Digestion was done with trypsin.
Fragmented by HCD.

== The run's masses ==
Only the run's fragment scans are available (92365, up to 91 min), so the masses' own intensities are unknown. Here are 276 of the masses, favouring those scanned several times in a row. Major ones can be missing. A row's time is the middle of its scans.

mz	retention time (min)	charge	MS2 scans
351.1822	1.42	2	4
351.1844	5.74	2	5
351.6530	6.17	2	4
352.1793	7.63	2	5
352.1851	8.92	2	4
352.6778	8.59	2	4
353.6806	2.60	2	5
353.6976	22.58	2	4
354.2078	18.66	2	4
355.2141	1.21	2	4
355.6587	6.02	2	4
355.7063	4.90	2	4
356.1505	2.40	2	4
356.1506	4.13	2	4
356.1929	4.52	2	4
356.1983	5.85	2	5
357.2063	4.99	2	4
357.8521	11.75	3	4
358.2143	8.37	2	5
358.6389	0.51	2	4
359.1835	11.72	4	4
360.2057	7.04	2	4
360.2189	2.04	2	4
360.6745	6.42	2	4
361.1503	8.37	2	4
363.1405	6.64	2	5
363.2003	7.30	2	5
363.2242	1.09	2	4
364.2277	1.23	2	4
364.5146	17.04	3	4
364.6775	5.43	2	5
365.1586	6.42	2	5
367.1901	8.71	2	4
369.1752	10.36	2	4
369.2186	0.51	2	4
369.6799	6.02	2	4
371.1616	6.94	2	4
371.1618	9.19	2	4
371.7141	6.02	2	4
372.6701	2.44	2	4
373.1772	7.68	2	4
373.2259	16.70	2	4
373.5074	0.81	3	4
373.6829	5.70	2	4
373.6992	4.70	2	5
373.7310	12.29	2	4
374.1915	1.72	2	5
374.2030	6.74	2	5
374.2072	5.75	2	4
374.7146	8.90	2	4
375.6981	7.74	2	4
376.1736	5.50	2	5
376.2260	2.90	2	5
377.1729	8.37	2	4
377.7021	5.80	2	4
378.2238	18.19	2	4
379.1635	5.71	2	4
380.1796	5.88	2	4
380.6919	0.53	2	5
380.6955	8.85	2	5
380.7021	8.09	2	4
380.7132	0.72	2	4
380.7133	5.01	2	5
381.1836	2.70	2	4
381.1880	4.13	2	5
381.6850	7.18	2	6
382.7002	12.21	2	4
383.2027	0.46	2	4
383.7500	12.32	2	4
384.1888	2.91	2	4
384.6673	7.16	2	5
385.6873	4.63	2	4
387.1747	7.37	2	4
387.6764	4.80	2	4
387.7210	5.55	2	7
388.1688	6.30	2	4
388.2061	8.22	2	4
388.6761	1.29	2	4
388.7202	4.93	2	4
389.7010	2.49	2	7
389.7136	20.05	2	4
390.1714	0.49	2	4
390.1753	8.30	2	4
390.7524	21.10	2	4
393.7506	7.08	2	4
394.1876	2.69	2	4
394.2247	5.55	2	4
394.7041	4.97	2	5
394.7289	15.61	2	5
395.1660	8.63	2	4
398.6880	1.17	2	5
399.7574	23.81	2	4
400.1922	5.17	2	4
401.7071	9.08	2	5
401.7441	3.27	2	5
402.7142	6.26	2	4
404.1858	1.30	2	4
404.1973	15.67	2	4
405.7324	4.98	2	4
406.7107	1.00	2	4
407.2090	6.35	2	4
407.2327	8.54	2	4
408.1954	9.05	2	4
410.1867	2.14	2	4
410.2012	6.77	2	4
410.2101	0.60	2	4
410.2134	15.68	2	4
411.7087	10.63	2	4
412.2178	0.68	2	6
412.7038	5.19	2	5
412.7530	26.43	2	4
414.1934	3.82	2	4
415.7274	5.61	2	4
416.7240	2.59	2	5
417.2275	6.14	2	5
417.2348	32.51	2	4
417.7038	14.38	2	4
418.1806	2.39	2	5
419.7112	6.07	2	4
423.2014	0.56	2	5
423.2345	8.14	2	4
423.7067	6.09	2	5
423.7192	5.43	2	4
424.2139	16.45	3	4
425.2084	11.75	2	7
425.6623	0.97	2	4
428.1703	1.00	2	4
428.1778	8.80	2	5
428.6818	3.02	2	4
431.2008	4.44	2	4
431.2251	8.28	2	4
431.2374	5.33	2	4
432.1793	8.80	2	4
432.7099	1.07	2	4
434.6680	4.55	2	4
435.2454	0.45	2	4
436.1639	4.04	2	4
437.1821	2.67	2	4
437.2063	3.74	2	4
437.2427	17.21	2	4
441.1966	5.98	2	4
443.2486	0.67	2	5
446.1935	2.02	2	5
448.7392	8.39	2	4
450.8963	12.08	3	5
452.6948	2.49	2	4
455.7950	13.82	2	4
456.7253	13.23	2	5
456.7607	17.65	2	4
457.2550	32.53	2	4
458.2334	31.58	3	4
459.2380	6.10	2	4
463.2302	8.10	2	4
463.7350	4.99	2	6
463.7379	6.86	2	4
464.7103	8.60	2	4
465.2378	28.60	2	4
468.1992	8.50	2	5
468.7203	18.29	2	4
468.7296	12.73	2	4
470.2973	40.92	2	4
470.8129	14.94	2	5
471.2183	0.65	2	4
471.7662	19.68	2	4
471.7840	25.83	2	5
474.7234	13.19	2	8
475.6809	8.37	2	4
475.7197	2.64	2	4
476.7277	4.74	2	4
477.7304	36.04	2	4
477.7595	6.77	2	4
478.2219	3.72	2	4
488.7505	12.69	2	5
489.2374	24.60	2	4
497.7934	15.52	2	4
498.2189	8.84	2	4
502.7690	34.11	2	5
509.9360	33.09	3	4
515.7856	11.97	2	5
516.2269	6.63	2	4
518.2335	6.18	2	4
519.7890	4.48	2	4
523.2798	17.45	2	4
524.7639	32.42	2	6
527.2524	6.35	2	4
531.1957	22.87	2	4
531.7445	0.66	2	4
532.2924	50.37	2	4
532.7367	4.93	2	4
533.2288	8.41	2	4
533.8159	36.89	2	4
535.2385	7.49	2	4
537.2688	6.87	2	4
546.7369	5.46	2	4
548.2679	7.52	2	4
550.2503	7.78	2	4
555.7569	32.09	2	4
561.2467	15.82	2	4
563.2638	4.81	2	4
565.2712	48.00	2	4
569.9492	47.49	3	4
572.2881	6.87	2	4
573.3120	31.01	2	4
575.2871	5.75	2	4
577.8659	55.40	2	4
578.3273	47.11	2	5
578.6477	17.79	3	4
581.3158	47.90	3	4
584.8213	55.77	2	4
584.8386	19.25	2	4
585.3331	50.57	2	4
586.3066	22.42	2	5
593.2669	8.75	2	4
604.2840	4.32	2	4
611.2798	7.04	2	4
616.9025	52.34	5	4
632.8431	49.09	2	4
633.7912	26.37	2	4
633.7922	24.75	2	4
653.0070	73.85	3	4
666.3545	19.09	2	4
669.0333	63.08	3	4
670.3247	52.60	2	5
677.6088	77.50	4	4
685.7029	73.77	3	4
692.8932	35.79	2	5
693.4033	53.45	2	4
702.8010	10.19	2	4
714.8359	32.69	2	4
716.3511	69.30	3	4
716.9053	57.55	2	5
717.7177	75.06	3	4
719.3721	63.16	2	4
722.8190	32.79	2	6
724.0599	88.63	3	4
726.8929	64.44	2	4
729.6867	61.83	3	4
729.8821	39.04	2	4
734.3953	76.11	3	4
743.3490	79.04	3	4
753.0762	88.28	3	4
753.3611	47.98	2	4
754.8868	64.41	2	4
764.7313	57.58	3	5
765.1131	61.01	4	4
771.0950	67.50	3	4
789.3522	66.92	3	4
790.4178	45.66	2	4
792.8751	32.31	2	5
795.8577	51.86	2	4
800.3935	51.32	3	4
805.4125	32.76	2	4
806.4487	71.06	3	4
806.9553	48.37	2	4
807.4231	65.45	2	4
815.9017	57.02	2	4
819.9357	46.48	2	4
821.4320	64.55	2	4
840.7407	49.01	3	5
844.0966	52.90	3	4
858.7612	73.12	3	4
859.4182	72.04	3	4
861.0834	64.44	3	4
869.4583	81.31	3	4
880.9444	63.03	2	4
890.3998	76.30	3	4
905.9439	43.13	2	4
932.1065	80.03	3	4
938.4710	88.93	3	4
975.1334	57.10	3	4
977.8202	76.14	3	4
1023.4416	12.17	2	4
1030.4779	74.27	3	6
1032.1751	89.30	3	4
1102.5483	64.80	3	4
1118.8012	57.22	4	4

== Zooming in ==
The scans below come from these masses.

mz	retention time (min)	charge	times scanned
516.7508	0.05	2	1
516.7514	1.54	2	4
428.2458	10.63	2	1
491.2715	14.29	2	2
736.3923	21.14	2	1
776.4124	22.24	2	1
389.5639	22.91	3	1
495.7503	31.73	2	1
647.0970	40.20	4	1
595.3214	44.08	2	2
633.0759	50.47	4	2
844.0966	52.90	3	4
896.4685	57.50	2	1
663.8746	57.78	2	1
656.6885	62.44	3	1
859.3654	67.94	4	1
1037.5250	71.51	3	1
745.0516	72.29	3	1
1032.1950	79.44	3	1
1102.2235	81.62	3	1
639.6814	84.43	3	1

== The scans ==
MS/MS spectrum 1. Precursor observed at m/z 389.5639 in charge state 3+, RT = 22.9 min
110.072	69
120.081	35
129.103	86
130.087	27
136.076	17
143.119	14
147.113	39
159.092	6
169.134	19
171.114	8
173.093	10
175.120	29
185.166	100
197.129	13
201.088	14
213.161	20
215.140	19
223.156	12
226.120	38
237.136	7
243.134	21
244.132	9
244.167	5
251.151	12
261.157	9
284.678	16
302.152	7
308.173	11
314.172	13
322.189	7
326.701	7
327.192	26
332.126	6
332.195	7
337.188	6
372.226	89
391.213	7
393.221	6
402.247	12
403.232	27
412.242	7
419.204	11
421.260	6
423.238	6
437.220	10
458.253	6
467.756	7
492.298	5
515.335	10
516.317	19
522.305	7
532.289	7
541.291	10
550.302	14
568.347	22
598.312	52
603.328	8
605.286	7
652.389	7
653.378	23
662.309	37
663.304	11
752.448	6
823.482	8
Likeliest peptide: KWTVHILNR [90%]
Marked peaks: y1+ = 175.12 | y3+ = 402.25 | y4+ = 515.34 | y5+ = 652.39 | y5++ = 326.70 | H immonium = 110.07 | W immonium = 159.09

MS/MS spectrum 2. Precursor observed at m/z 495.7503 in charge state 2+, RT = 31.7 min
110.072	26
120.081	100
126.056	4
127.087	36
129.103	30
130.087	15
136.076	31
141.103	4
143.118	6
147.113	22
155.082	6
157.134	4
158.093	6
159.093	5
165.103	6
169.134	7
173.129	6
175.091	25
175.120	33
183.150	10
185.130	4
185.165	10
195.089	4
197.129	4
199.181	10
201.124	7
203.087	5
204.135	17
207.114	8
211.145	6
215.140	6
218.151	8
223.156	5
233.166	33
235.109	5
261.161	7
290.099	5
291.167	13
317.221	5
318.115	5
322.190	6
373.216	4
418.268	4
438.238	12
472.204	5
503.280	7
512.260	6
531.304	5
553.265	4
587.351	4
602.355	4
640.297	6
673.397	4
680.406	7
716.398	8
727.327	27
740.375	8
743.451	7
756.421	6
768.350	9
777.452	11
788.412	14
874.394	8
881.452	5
Likeliest peptide: AMDAVDALGK [99%]
Marked peaks: y1+ = 147.11 | y2+ = 204.14 | y3+ = 317.22 | y5+ = 503.28 | y6+ = 602.36 | y7+ = 673.40 | y8+ = 788.41 | b2+ = 203.09 | b3+ = 318.12 | y1-H2O+ = 129.10 | y1-NH3+ = 130.09 | a2+ = 175.09
Another precursor seems to contribute: LFSSDFSGK, 2+, precursor 494.24. Ions: b2+ = 261.16 | y3+ = 291.17 | y4+ = 438.24 | y5+ = 553.27 | y6+ = 640.30 | y7+ = 727.33 | y8+ = 874.39

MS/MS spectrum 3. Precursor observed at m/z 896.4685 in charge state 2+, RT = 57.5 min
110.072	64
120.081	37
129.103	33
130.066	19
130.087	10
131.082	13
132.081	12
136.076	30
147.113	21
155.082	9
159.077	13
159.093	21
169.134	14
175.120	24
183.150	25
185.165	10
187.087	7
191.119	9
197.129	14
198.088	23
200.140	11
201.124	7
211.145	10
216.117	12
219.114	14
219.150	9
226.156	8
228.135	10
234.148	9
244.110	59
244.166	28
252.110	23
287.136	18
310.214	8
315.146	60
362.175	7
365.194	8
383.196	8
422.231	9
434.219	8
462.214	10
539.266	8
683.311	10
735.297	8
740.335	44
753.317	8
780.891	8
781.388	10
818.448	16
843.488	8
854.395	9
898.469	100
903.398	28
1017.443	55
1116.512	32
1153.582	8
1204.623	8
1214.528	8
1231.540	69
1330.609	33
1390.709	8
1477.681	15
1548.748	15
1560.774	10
Likeliest peptide: LRPTLFDVFGEDASPK [90%]
Marked peaks: y1+ = 147.11 | y2+ = 244.17 | b7+ = 843.49 | b12+ = 1390.71 | b14+ = 1548.75 | y1-H2O+ = 129.10 | y1-NH3+ = 130.09 | y2-H2O+ = 226.16 | F immonium = 120.08
Another precursor seems to contribute: GWAFVDVNYGGSSGYGR, 2+, precursor 896.41. Ions: y1+ = 175.12 | b2+ = 244.11 | b3+ = 315.15 | b4+ = 462.21 | y7+ = 683.31 | y8+ = 740.34 | y9+ = 903.40 | y10+ = 1017.44 | y11+ = 1116.51 | y12+ = 1231.54 | y13+ = 1330.61 | y14+ = 1477.68

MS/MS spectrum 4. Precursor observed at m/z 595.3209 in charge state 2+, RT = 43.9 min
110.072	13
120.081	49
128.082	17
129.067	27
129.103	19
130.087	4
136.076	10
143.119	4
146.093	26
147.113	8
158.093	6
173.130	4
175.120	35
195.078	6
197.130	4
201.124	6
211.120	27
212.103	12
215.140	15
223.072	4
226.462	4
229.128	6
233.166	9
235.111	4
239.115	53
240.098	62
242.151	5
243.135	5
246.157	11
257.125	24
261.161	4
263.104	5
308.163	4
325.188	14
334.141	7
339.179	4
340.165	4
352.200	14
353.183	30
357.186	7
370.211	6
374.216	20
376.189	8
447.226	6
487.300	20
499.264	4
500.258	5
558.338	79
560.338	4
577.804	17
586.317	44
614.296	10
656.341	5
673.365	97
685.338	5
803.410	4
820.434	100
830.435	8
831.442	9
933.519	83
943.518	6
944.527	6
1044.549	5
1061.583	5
Likeliest peptide: QQLFDALQAR [99%]
Marked peaks: y1+ = 175.12 | y2+ = 246.16 | y3+ = 374.22 | y4+ = 487.30 | y5+ = 558.34 | y6+ = 673.37 | y7+ = 820.43 | y8+ = 933.52 | y9+ = 1061.58 | b2+ = 257.13 | b3+ = 370.21 | y1-NH3+ = 158.09 | y3-NH3+ = 357.19 | y6-NH3+ = 656.34 | y7-NH3+ = 803.41 | y9-NH3+ = 1044.55 | b2-H2O+ = 239.12 | b2-NH3+ = 240.10 | b3-H2O+ = 352.20 | b3-NH3+ = 353.18 | b4-H2O+ = 499.26 | b5-H2O+ = 614.30 | b6-H2O+ = 685.34 | a2+ = 229.13 | parent-H2O++ = 586.32 | int. LF-CO = 233.17 | int. FD-CO = 235.11 | int. QL = 242.15 | int. LF = 261.16 | int. FD = 263.10 | int. FDA = 334.14 | int. LFD = 376.19 | int. LFDA = 447.23 | F immonium = 120.08

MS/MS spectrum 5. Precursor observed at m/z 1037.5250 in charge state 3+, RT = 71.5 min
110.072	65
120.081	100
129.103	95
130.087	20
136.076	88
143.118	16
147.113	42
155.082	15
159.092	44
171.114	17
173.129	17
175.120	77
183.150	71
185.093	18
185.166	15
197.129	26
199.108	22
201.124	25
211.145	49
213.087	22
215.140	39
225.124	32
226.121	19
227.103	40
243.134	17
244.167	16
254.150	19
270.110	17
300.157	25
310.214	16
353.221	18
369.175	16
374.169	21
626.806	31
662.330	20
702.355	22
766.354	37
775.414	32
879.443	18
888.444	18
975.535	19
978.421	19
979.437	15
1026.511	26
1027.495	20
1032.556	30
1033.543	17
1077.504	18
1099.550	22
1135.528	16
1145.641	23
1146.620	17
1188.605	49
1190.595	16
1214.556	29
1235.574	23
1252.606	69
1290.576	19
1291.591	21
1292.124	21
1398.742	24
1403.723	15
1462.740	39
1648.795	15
Likeliest peptide: HPDAQIISLGIGDTTEPIPEFISSAM[Oxidation]AQR [90%]
Marked peaks: y1+ = 175.12 | y7+ = 766.35 | y8+ = 879.44 | y9+ = 1026.51 | y11+ = 1252.61 | y11++ = 626.81 | y13+ = 1462.74 | b6+ = 662.33 | b7+ = 775.41 | b9+ = 975.54 | b10+ = 1032.56 | b11+ = 1145.64 | y7-CH4SO+ = 702.36 | y11-CH4SO+ = 1188.61 | y11-NH3+ = 1235.57 | y13-CH4SO+ = 1398.74 | y16-H2O++ = 888.44 | H immonium = 110.07 | F immonium = 120.08

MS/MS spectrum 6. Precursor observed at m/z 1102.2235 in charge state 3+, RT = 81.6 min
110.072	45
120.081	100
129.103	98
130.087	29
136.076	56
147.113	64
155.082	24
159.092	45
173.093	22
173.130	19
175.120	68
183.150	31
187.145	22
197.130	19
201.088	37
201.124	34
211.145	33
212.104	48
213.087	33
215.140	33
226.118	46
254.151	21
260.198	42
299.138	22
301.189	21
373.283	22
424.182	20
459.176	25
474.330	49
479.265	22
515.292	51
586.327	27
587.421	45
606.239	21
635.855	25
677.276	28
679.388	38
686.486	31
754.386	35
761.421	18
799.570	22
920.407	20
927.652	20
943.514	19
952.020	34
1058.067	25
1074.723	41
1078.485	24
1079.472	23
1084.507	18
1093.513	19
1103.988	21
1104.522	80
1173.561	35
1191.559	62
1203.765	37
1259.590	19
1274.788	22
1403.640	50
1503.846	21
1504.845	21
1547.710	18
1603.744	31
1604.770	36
Likeliest peptide: AEEEFAKNGTIPDPNSTDNAEFQLVLTIIK [99%]
Marked peaks: y1+ = 147.11 | y2+ = 260.20 | y3+ = 373.28 | y3++ = 187.15 | y4+ = 474.33 | y5+ = 587.42 | y6+ = 686.49 | y7+ = 799.57 | y11+ = 1274.79 | y13+ = 1503.85 | y17++ = 952.02 | y19++ = 1058.07 | b2+ = 201.09 | b4+ = 459.18 | b5+ = 606.24 | b6+ = 677.28 | y1-H2O+ = 129.10 | y1-NH3+ = 130.09 | y17-NH3++ = 943.51 | b11-NH3+ = 1173.56 | a2+ = 173.09 | int. PNS = 299.14 | int. PDPN = 424.18 | F immonium = 120.08 | y13+ iso1 = 1504.85

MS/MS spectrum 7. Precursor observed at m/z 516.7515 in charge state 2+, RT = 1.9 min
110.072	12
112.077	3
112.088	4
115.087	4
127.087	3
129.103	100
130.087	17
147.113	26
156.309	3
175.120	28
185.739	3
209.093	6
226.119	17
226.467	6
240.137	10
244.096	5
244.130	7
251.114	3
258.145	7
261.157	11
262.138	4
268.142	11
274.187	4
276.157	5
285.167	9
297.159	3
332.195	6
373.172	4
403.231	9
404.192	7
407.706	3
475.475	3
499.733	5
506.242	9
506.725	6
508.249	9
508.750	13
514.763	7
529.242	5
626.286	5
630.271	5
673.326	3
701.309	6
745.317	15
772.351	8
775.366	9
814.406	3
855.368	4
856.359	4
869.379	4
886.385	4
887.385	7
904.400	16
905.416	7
Likeliest peptide: KEDQEAANK [99%]
Marked peaks: y1+ = 147.11 | y2+ = 261.16 | y3+ = 332.20 | y4+ = 403.23 | y7+ = 775.37 | y8+ = 904.40 | b2+ = 258.15 | b3+ = 373.17 | b4++ = 251.11 | b5+ = 630.27 | b6+ = 701.31 | b7+ = 772.35 | b8+ = 886.39 | y1-H2O+ = 129.10 | y1-NH3+ = 130.09 | y2-NH3+ = 244.13 | y8-NH3+ = 887.39 | b2-H2O+ = 240.14 | b8-NH3+ = 869.38

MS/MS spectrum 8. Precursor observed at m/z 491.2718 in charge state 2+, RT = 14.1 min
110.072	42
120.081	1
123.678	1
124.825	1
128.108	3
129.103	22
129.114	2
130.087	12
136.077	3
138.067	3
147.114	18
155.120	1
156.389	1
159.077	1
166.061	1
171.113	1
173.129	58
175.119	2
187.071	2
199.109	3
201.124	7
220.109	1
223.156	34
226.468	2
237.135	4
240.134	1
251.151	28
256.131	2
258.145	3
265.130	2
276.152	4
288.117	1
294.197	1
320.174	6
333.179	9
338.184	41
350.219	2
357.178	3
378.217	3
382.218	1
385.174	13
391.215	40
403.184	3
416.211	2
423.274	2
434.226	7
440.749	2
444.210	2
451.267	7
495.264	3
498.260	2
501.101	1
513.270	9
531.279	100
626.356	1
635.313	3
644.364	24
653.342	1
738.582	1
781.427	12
Likeliest peptide: TVHIPTGEK [99%]
Marked peaks: y1+ = 147.11 | y3+ = 333.18 | y4+ = 434.23 | y5+ = 531.28 | y6+ = 644.36 | y7+ = 781.43 | y7++ = 391.22 | y8++ = 440.75 | b2+ = 201.12 | b3+ = 338.18 | b4+ = 451.27 | y1-H2O+ = 129.10 | y1-NH3+ = 130.09 | y2-H2O+ = 258.15 | y5-H2O+ = 513.27 | y6-H2O+ = 626.36 | b3-H2O+ = 320.17 | a2+ = 173.13 | a4+ = 423.27 | int. TG = 159.08 | int. PT-CO = 171.11 | int. GE = 187.07 | int. PT = 199.11 | int. HI-CO = 223.16 | int. VH = 237.14 | int. HI = 251.15 | int. PTG = 256.13 | int. VHI = 350.22 | int. PTGE = 385.17 | H immonium = 110.07

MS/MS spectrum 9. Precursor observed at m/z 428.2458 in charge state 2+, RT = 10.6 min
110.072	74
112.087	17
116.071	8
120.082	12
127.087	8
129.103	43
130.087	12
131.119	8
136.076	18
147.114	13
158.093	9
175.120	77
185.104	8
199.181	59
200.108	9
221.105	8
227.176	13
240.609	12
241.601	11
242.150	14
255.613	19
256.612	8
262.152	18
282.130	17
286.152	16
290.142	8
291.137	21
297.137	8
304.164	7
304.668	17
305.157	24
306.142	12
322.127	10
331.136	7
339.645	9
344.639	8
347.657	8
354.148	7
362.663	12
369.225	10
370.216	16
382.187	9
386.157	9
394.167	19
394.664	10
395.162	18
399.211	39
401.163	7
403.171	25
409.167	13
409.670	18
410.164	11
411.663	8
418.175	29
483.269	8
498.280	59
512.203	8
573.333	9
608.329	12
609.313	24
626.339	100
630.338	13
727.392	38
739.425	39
Likeliest peptide: KPFNPPR [90%]
Marked peaks: y1+ = 175.12 | y3+ = 369.23 | y4+ = 483.27 | y5+ = 630.34 | y6+ = 727.39 | y1-NH3+ = 158.09 | R-NH3 immonium = 112.09 | F immonium = 120.08

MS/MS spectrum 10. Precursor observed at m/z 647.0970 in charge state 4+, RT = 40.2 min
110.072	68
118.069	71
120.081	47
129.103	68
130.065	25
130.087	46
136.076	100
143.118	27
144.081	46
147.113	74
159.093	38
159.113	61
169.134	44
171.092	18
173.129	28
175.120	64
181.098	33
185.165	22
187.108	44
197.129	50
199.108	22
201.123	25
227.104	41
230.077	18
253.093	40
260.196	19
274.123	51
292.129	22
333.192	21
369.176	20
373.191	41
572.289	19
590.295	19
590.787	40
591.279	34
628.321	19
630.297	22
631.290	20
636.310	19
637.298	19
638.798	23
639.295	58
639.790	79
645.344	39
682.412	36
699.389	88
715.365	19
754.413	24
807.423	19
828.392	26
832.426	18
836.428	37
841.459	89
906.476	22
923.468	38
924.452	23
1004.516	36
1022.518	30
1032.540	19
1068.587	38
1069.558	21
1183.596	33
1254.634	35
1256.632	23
Likeliest peptide: VSSIAEQHGIPVIADGGISNSGHIVK [90%]
Marked peaks: y1+ = 147.11 | y7+ = 754.41 | y8+ = 841.46 | y11+ = 1068.59 | y12+ = 1183.60 | y13+ = 1254.63 | b2+ = 187.11 | b7+ = 715.37 | b10+ = 1022.52 | y1-H2O+ = 129.10 | y1-NH3+ = 130.09 | b10-H2O+ = 1004.52 | b17-H2O++ = 807.42 | a2+ = 159.11 | int. DGG = 230.08 | H immonium = 110.07

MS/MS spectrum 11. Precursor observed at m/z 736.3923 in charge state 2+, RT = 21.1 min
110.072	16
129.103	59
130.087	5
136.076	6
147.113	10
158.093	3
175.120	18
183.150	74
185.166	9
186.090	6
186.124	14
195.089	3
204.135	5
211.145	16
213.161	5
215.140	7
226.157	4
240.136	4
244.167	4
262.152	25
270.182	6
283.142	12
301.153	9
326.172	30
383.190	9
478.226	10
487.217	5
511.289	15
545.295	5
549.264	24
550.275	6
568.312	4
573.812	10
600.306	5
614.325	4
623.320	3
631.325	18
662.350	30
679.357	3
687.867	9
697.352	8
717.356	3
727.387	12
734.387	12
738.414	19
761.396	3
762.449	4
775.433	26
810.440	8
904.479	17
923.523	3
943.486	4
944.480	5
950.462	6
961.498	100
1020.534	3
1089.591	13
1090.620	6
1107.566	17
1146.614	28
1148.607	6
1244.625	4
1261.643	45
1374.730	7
Likeliest peptide: PIDGKGEIIASESR [99%]
Marked peaks: y1+ = 175.12 | y2+ = 262.15 | y4+ = 478.23 | y5+ = 549.26 | y6+ = 662.35 | y7+ = 775.43 | y8+ = 904.48 | y9+ = 961.50 | y10+ = 1089.59 | y10++ = 545.30 | y11+ = 1146.61 | y11++ = 573.81 | y12+ = 1261.64 | y12++ = 631.33 | y13+ = 1374.73 | y13++ = 687.87 | b2+ = 211.15 | b3+ = 326.17 | b4+ = 383.19 | b5+ = 511.29 | b6+ = 568.31 | b7+ = 697.35 | b8+ = 810.44 | b9+ = 923.52 | y1-NH3+ = 158.09 | y9-H2O+ = 943.49 | y9-NH3+ = 944.48 | y12-NH3+ = 1244.63 | y13-NH3++ = 679.36 | a2+ = 183.15 | parent-H2O++ = 727.39 | int. GK = 186.12 | int. DGK = 301.15

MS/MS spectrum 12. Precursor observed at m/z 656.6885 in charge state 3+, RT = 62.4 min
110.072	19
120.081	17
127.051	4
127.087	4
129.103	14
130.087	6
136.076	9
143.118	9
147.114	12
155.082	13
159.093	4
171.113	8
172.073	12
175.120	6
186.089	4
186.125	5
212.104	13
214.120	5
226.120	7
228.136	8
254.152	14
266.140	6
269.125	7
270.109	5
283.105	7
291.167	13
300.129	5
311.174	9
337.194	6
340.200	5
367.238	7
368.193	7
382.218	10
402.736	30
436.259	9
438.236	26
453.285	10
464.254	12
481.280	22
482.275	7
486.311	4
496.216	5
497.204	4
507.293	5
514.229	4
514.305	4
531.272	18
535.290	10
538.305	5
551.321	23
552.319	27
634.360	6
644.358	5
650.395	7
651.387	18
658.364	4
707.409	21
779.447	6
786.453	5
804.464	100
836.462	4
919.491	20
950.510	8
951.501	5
Likeliest peptide: LGPNVAVQGNVDPGVLFGSK [99%]
Marked peaks: y1+ = 147.11 | y3+ = 291.17 | y4+ = 438.24 | y5+ = 551.32 | y6+ = 650.40 | y7+ = 707.41 | y8+ = 804.46 | y8++ = 402.74 | y9+ = 919.49 | b2+ = 171.11 | b5+ = 481.28 | b6+ = 552.32 | b7+ = 651.39 | b8+ = 779.45 | b9+ = 836.46 | b10+ = 950.51 | y1-H2O+ = 129.10 | y1-NH3+ = 130.09 | y8-H2O+ = 786.45 | b5-NH3+ = 464.25 | b6-NH3+ = 535.29 | b7-NH3+ = 634.36 | a2+ = 143.12 | a5+ = 453.29 | int. GP-CO = 127.09 | int. GP = 155.08 | int. GN = 172.07 | int. QG = 186.09 | int. NV-CO = 186.13 | int. PN = 212.10 | int. NV = 214.12 | int. VQ = 228.14 | int. PGV = 254.15 | int. GPN = 269.13 | int. DPG = 270.11 | int. PNV = 311.17 | int. PGVL = 367.24 | int. GPNV = 368.19 | int. PGVLF = 514.31 | F immonium = 120.08

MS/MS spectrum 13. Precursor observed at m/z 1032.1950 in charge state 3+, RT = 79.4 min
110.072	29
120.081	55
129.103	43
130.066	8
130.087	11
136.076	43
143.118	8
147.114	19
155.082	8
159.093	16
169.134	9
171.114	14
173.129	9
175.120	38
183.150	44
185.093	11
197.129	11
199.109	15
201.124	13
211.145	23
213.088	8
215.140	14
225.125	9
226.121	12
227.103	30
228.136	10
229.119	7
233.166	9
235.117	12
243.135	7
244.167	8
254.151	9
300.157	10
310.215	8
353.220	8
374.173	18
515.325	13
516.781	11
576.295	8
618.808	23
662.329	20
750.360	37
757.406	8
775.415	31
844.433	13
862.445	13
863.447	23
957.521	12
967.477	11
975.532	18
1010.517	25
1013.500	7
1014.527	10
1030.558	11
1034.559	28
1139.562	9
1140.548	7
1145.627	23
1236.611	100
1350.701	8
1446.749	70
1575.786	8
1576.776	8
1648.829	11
Against scan 5, this peptide measures about 15.99 Da lighter. Shared peaks include that scan's b6+, b7+, b9+ and y1+. Moved by the same mass, divided by the ion's charge: that scan's y7+ to 750.36, y8+ to 863.45, y9+ to 1010.52, y11+ to 1236.61, y11++ to 618.81.
Likeliest peptide: HPDAQIISLGIGDTTEPIPEFISSAMAQR [90%]
Marked peaks: y1+ = 175.12 | y5+ = 576.30 | y7+ = 750.36 | y8+ = 863.45 | y9+ = 1010.52 | y10+ = 1139.56 | y11+ = 1236.61 | y11++ = 618.81 | y13+ = 1446.75 | y14+ = 1575.79 | b2+ = 235.12 | b6+ = 662.33 | b7+ = 775.42 | b8+ = 862.45 | b9+ = 975.53 | b10++ = 516.78 | b16+ = 1648.83 | b7-H2O+ = 757.41 | b8-H2O+ = 844.43 | b9-H2O+ = 957.52 | int. LG-CO = 143.12 | int. LG = 171.11 | int. IS-CO = 173.13 | int. PI-CO = 183.15 | int. PD-CO = 185.09 | int. EP-CO = 199.11 | int. IS = 201.12 | int. PI = 211.15 | int. PD = 213.09 | int. EP = 227.10 | int. GIG = 228.14 | int. PEF = 374.17 | H immonium = 110.07 | F immonium = 120.08 | y14+ iso1 = 1576.78

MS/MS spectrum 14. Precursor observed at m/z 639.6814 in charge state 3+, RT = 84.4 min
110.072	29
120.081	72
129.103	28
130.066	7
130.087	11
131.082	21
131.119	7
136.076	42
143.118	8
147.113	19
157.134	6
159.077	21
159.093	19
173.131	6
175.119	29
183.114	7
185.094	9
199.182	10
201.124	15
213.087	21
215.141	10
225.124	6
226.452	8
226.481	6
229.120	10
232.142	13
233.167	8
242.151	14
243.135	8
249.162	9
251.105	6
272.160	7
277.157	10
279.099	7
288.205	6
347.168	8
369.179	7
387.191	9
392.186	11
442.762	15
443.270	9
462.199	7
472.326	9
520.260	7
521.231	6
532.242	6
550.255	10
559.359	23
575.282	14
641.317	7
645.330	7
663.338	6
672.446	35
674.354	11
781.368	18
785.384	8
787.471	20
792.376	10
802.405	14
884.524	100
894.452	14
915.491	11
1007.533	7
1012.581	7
Likeliest peptide: SALDYLELQPDLSALIR [99%]
Marked peaks: y1+ = 175.12 | y2+ = 288.21 | y4+ = 472.33 | y5+ = 559.36 | y6+ = 672.45 | y7+ = 787.47 | y8+ = 884.52 | y8++ = 442.76 | y9+ = 1012.58 | b2+ = 159.08 | b3+ = 272.16 | b4+ = 387.19 | b5+ = 550.26 | b6+ = 663.34 | b7+ = 792.38 | b4-H2O+ = 369.18 | b5-H2O+ = 532.24 | b6-H2O+ = 645.33 | a2+ = 131.08 | int. LS-CO = 173.13 | int. LS-H2O = 183.11 | int. PD-CO = 185.09 | int. LS = 201.12 | int. PD = 213.09 | int. LE-CO = 215.14 | int. LE-H2O = 225.12 | int. LD = 229.12 | int. LQ = 242.15 | int. LE = 243.14 | int. YL-CO = 249.16 | int. DY-CO = 251.11 | int. YL = 277.16 | int. DY = 279.10 | int. LDY = 392.19 | Y immonium = 136.08

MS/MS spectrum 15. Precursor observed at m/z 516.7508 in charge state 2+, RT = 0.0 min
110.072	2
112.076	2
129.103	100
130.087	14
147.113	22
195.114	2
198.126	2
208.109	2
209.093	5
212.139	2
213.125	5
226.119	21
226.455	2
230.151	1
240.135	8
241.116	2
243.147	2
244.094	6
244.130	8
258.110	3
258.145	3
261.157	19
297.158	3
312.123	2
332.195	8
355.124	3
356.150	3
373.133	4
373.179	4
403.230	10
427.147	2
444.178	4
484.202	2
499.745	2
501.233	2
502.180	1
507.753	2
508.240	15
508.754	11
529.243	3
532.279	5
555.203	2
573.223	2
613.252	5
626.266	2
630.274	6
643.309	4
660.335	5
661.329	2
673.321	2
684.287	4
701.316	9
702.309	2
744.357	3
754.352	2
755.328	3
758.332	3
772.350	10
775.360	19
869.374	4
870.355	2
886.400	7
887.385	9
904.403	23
The same precursor as scan 7, but 2 min earlier. Shared peaks include scan 7's b7+, b8+, y1+, y2+, y3+, y4+, y7+ and y8+.
Likeliest peptide: KEDQEAANK [99%]
Marked peaks: y1+ = 147.11 | y2+ = 261.16 | y3+ = 332.20 | y4+ = 403.23 | y5+ = 532.28 | y6+ = 660.34 | y7+ = 775.36 | y8+ = 904.40 | b2+ = 258.15 | b3+ = 373.18 | b4+ = 501.23 | b5+ = 630.27 | b6+ = 701.32 | b7+ = 772.35 | b8+ = 886.40 | y1-H2O+ = 129.10 | y1-NH3+ = 130.09 | y2-H2O+ = 243.15 | y2-NH3+ = 244.13 | y6-NH3+ = 643.31 | y7-NH3+ = 758.33 | y8-NH3+ = 887.39 | b2-H2O+ = 240.14 | b2-NH3+ = 241.12 | b3-NH3+ = 356.15 | b4-NH3+ = 484.20 | b5-NH3+ = 613.25 | b6-NH3+ = 684.29 | b7-NH3+ = 755.33 | b8-NH3+ = 869.37 | a2+ = 230.15 | a6+ = 673.32 | a7+ = 744.36 | parent-H2O++ = 507.75 | parent-NH3++ = 508.24 | int. DQ = 244.09 | int. QE = 258.11 | int. EDQE = 502.18

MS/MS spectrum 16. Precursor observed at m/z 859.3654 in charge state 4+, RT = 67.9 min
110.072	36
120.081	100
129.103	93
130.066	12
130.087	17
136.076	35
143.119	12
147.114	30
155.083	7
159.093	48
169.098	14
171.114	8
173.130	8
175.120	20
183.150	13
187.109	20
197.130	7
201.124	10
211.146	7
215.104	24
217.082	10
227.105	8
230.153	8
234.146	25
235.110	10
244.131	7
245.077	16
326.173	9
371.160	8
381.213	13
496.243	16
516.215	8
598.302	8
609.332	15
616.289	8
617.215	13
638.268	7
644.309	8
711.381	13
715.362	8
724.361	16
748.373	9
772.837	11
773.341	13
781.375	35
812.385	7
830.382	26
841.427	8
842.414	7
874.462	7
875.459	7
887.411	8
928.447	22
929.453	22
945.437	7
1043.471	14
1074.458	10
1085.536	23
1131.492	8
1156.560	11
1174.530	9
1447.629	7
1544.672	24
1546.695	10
Likeliest peptide: VDWDKWVDEDEEDTKPGTDMDFGDIDFSK [99%]
Marked peaks: y1+ = 147.11 | y2+ = 234.15 | y3+ = 381.21 | y4+ = 496.24 | y5+ = 609.33 | y6+ = 724.36 | y7+ = 781.38 | y8+ = 928.45 | y9+ = 1043.47 | y10+ = 1174.53 | y13+ = 1447.63 | y14+ = 1544.67 | y14++ = 772.84 | y16++ = 887.41 | y20++ = 1131.49 | b2+ = 215.10 | b4+ = 516.22 | b5+ = 644.31 | b6+ = 830.38 | b7+ = 929.45 | y1-H2O+ = 129.10 | y1-NH3+ = 130.09 | b6-H2O+ = 812.39 | a2+ = 187.11 | int. PG = 155.08 | int. DT = 217.08 | int. TK = 230.15 | int. FS = 235.11 | int. DK = 244.13 | int. DE = 245.08 | int. PGTD = 371.16 | int. WDKW = 616.29 | F immonium = 120.08 | W immonium = 159.09 | y14++ iso1 = 773.34

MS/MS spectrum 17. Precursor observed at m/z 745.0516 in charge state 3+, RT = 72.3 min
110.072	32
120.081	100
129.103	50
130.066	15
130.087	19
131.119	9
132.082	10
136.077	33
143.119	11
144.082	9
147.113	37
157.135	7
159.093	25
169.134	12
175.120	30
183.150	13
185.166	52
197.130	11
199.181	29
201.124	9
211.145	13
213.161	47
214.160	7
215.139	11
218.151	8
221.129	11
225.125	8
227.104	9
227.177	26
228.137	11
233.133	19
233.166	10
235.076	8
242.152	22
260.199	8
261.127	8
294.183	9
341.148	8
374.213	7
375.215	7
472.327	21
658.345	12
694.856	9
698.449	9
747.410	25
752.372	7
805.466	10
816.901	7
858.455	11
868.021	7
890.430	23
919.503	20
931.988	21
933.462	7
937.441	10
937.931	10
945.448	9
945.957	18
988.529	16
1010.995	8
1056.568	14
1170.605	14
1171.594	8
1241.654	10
Likeliest peptide: VLIQFEDFANHNAFDLLAR [99%]
Marked peaks: y1+ = 175.12 | y4+ = 472.33 | y5++ = 294.18 | y7+ = 805.47 | y8+ = 919.50 | y9+ = 1056.57 | y10+ = 1170.61 | y11+ = 1241.65 | y12++ = 694.86 | y13++ = 752.37 | y14++ = 816.90 | y15++ = 890.43 | y17++ = 1011.00 | b2+ = 213.16 | y16-H2O++ = 945.45 | y16-NH3++ = 945.96 | a2+ = 185.17 | int. LI-CO = 199.18 | int. LI = 227.18 | int. IQ = 242.15 | H immonium = 110.07 | F immonium = 120.08

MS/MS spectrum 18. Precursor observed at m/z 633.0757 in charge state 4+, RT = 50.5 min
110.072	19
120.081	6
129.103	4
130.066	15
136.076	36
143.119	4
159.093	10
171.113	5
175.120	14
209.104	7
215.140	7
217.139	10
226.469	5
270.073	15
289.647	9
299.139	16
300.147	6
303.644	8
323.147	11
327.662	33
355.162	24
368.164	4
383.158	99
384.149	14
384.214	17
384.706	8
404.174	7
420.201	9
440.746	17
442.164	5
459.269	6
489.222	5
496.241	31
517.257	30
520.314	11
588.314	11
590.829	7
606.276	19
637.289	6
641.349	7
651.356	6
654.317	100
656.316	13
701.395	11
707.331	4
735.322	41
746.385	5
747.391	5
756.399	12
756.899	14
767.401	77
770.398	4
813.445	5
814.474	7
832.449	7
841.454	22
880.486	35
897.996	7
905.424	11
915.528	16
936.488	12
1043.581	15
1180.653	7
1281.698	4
Likeliest peptide: HAGGPWELGLTETHQTLIENGLR [99%]
Marked peaks: y1+ = 175.12 | y4+ = 459.27 | y5+ = 588.31 | y6+ = 701.40 | y7+ = 814.47 | y8+ = 915.53 | y9+ = 1043.58 | y10+ = 1180.65 | y10++ = 590.83 | y11+ = 1281.70 | y11++ = 641.35 | y13++ = 756.40 | y15++ = 841.45 | y16++ = 898.00 | b2+ = 209.10 | b4+ = 323.15 | b5+ = 420.20 | b6+ = 606.28 | b6++ = 303.64 | b7+ = 735.32 | b7++ = 368.16 | b9+ = 905.42 | b14+++ = 496.24 | y13-H2O++ = 747.39 | y15-H2O++ = 832.45 | a7+ = 707.33 | H immonium = 110.07 | W immonium = 159.09 | y13++ iso1 = 756.90

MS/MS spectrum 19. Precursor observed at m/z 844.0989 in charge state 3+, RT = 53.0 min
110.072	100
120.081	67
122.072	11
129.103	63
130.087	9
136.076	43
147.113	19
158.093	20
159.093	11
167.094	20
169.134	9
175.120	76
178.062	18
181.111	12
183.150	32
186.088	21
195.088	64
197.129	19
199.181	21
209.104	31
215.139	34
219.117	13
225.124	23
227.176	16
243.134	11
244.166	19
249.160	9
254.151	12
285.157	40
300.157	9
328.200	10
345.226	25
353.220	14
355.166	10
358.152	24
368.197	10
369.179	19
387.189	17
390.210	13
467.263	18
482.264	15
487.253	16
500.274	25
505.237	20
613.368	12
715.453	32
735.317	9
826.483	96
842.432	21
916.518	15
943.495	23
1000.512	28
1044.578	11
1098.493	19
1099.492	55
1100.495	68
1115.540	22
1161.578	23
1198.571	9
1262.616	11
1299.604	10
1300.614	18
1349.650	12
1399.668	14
Against scan 18, the neutral mass is about 1.00 Da heavier. Shared peaks include scan 18's b2+, b7+ and y1+. Shifted by that mass: scan 18's y8+ to 916.52, y9+ to 1044.58.
Likeliest peptide: HAGGPWELGLTETHQTLIEN[Deamidated]GLR [65%]
Marked peaks: y1+ = 175.12 | y3+ = 345.23 | y8+ = 916.52 | y9+ = 1044.58 | y21++ = 1161.58 | b2+ = 209.10 | b7+ = 735.32 | b13+ = 1349.65 | y1-NH3+ = 158.09 | y3-NH3+ = 328.20 | b10-H2O+ = 1000.51 | a2+ = 181.11 | int. AGG = 186.09 | int. ELG = 300.16 | H immonium = 110.07 | W immonium = 159.09

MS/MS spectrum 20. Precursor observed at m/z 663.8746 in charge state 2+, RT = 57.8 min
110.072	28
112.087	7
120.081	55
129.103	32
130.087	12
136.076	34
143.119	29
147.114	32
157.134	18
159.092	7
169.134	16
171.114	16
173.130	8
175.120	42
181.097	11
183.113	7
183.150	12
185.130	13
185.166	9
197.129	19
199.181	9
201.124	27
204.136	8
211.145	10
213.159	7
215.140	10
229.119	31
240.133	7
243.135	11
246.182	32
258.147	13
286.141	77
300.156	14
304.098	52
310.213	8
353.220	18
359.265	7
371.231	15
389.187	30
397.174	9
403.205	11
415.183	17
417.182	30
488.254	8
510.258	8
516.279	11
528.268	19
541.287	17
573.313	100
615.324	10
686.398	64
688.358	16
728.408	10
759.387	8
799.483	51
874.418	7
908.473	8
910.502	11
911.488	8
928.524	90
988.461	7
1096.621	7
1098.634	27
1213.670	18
Likeliest peptide: IDGIELIGINNR [99%]
Marked peaks: y1+ = 175.12 | y3+ = 403.21 | y5+ = 573.31 | y6+ = 686.40 | y7+ = 799.48 | y8+ = 928.52 | y10+ = 1098.63 | y11+ = 1213.67 | b2+ = 229.12 | b3+ = 286.14 | b5+ = 528.27 | b5-H2O+ = 510.26 | a2+ = 201.12 | a3+ = 258.15 | int. GI-CO = 143.12 | int. GI = 171.11 | int. IE-CO = 215.14 | int. IE = 243.14 | int. GIE = 300.16 | int. DGIE = 415.18 | R-NH3 immonium = 112.09

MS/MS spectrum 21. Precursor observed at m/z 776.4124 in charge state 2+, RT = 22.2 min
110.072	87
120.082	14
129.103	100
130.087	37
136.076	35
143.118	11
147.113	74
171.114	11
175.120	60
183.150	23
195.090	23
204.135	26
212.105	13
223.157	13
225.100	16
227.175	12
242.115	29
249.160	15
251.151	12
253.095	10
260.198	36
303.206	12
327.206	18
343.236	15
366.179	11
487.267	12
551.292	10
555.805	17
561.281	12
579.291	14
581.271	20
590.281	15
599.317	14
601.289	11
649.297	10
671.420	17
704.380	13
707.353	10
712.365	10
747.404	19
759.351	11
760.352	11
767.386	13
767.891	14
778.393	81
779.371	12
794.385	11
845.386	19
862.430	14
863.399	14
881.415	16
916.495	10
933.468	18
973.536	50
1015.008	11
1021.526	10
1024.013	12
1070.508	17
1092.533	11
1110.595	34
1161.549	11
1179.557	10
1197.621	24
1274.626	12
Likeliest peptide: SGPISHGASSPNSLLK [99%]
Marked peaks: y1+ = 147.11 | y2+ = 260.20 | y6+ = 671.42 | y9+ = 916.50 | y10+ = 973.54 | y10++ = 487.27 | y11+ = 1110.60 | y11++ = 555.81 | y12+ = 1197.62 | y12++ = 599.32 | y14++ = 704.38 | b3+ = 242.12 | b6+ = 579.29 | b8+ = 707.35 | b9+ = 794.39 | b10+ = 881.42 | b13+ = 1179.56 | b13++ = 590.28 | y1-H2O+ = 129.10 | y1-NH3+ = 130.09 | b6-H2O+ = 561.28 | b10-H2O+ = 863.40 | b13-H2O+ = 1161.55 | b13-H2O++ = 581.27 | b14-H2O+ = 1274.63 | parent-NH3++ = 767.89 | int. HG = 195.09 | int. PN = 212.11 | int. SH = 225.10 | int. LL = 227.18 | H immonium = 110.07

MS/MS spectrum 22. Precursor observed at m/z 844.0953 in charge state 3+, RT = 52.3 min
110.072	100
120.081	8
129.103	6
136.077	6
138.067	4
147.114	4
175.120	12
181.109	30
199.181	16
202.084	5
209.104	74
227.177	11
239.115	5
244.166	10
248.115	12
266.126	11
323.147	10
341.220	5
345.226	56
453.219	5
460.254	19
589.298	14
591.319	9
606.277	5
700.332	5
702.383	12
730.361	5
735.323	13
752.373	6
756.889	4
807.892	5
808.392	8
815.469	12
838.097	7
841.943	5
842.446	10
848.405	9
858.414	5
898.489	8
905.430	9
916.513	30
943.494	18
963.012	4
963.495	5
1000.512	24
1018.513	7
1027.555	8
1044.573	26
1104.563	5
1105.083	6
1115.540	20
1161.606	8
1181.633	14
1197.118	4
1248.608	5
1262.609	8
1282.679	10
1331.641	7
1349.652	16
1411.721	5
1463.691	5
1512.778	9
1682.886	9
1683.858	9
Against scan 18, the neutral mass is about 0.99 Da heavier. Recurring here: scan 18's b2+, b4+, b6+, b7+, b9+ and y1+. Shifted by that mass: scan 18's y4+ to 460.25, y5+ to 589.30, y6+ to 702.38, y7+ to 815.47, y8+ to 916.51.
Likeliest peptide: HAGGPWELGLTETHQTLIEN[Deamidated]GLR [99%]
Marked peaks: y1+ = 175.12 | y3+ = 345.23 | y4+ = 460.25 | y5+ = 589.30 | y6+ = 702.38 | y7+ = 815.47 | y8+ = 916.51 | y9+ = 1044.57 | y10+ = 1181.63 | y10++ = 591.32 | y11+ = 1282.68 | y12+ = 1411.72 | y13+ = 1512.78 | y13++ = 756.89 | y15+ = 1682.89 | y15++ = 841.94 | y16++ = 898.49 | y17++ = 963.01 | y19++ = 1104.56 | y21++ = 1161.61 | y22++ = 1197.12 | b2+ = 209.10 | b3+ = 266.13 | b4+ = 323.15 | b6+ = 606.28 | b7+ = 735.32 | b8+ = 848.41 | b9+ = 905.43 | b9++ = 453.22 | b10+ = 1018.51 | b12+ = 1248.61 | b13+ = 1349.65 | b15++ = 807.89 | b16++ = 858.41 | y9-NH3+ = 1027.56 | b3-H2O+ = 248.12 | b10-H2O+ = 1000.51 | b13-H2O+ = 1331.64 | a2+ = 181.11 | parent-H2O+++ = 838.10 | int. LI-CO = 199.18 | int. LI = 227.18 | int. TH = 239.12 | H immonium = 110.07 | b15++ iso1 = 808.39

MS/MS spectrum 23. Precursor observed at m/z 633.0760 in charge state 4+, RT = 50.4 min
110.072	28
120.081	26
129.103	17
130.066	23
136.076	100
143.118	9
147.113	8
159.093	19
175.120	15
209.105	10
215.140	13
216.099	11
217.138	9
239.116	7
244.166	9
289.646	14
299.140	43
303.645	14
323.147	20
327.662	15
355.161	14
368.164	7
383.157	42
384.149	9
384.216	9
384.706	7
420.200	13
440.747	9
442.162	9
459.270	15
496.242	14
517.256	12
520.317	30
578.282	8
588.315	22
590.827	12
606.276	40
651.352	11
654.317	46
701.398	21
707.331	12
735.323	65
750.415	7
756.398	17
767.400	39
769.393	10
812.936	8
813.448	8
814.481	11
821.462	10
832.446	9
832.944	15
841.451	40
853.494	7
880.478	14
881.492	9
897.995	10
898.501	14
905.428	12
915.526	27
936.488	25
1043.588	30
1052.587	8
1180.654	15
Same precursor as scan 18 and at about the same time. The peaks in common include that scan's y7+, y8+, y9+, y10+, y10++, y13++, y15++ and y16++.
Likeliest peptide: HAGGPWELGLTETHQTLIENGLR [99%]
Marked peaks: y1+ = 175.12 | y4+ = 459.27 | y5+ = 588.32 | y6+ = 701.40 | y7+ = 814.48 | y8+ = 915.53 | y9+ = 1043.59 | y10+ = 1180.65 | y10++ = 590.83 | y13++ = 756.40 | y14++ = 812.94 | y15++ = 841.45 | y16++ = 898.00 | b2+ = 209.11 | b4+ = 323.15 | b5+ = 420.20 | b6+ = 606.28 | b6++ = 303.65 | b7+ = 735.32 | b7++ = 368.16 | b9+ = 905.43 | b14+++ = 496.24 | y8-NH3+ = 898.50 | y15-H2O++ = 832.45 | y15-NH3++ = 832.94 | a6+ = 578.28 | a7+ = 707.33 | int. LT = 215.14 | int. TH = 239.12 | H immonium = 110.07 | W immonium = 159.09

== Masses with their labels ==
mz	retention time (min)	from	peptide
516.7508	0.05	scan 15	KEDQEAANK
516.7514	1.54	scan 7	KEDQEAANK
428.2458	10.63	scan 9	KPFNPPR
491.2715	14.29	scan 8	TVHIPTGEK
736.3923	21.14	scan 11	PIDGKGEIIASESR
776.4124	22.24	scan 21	SGPISHGASSPNSLLK
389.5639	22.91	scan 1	KWTVHILNR
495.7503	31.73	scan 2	AMDAVDALGK
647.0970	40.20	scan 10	VSSIAEQHGIPVIADGGISNSGHIVK
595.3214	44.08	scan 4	QQLFDALQAR
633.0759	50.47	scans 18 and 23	HAGGPWELGLTETHQTLIENGLR
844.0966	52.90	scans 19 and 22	HAGGPWELGLTETHQTLIEN[Deamidated]GLR
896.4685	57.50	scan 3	LRPTLFDVFGEDASPK
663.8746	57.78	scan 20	IDGIELIGINNR
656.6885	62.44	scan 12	LGPNVAVQGNVDPGVLFGSK
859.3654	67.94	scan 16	VDWDKWVDEDEEDTKPGTDMDFGDIDFSK
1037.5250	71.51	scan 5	HPDAQIISLGIGDTTEPIPEFISSAM[Oxidation]AQR
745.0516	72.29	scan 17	VLIQFEDFANHNAFDLLAR
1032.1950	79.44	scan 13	HPDAQIISLGIGDTTEPIPEFISSAMAQR
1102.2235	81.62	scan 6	AEEEFAKNGTIPDPNSTDNAEFQLVLTIIK
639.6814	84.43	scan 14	SALDYLELQPDLSALIR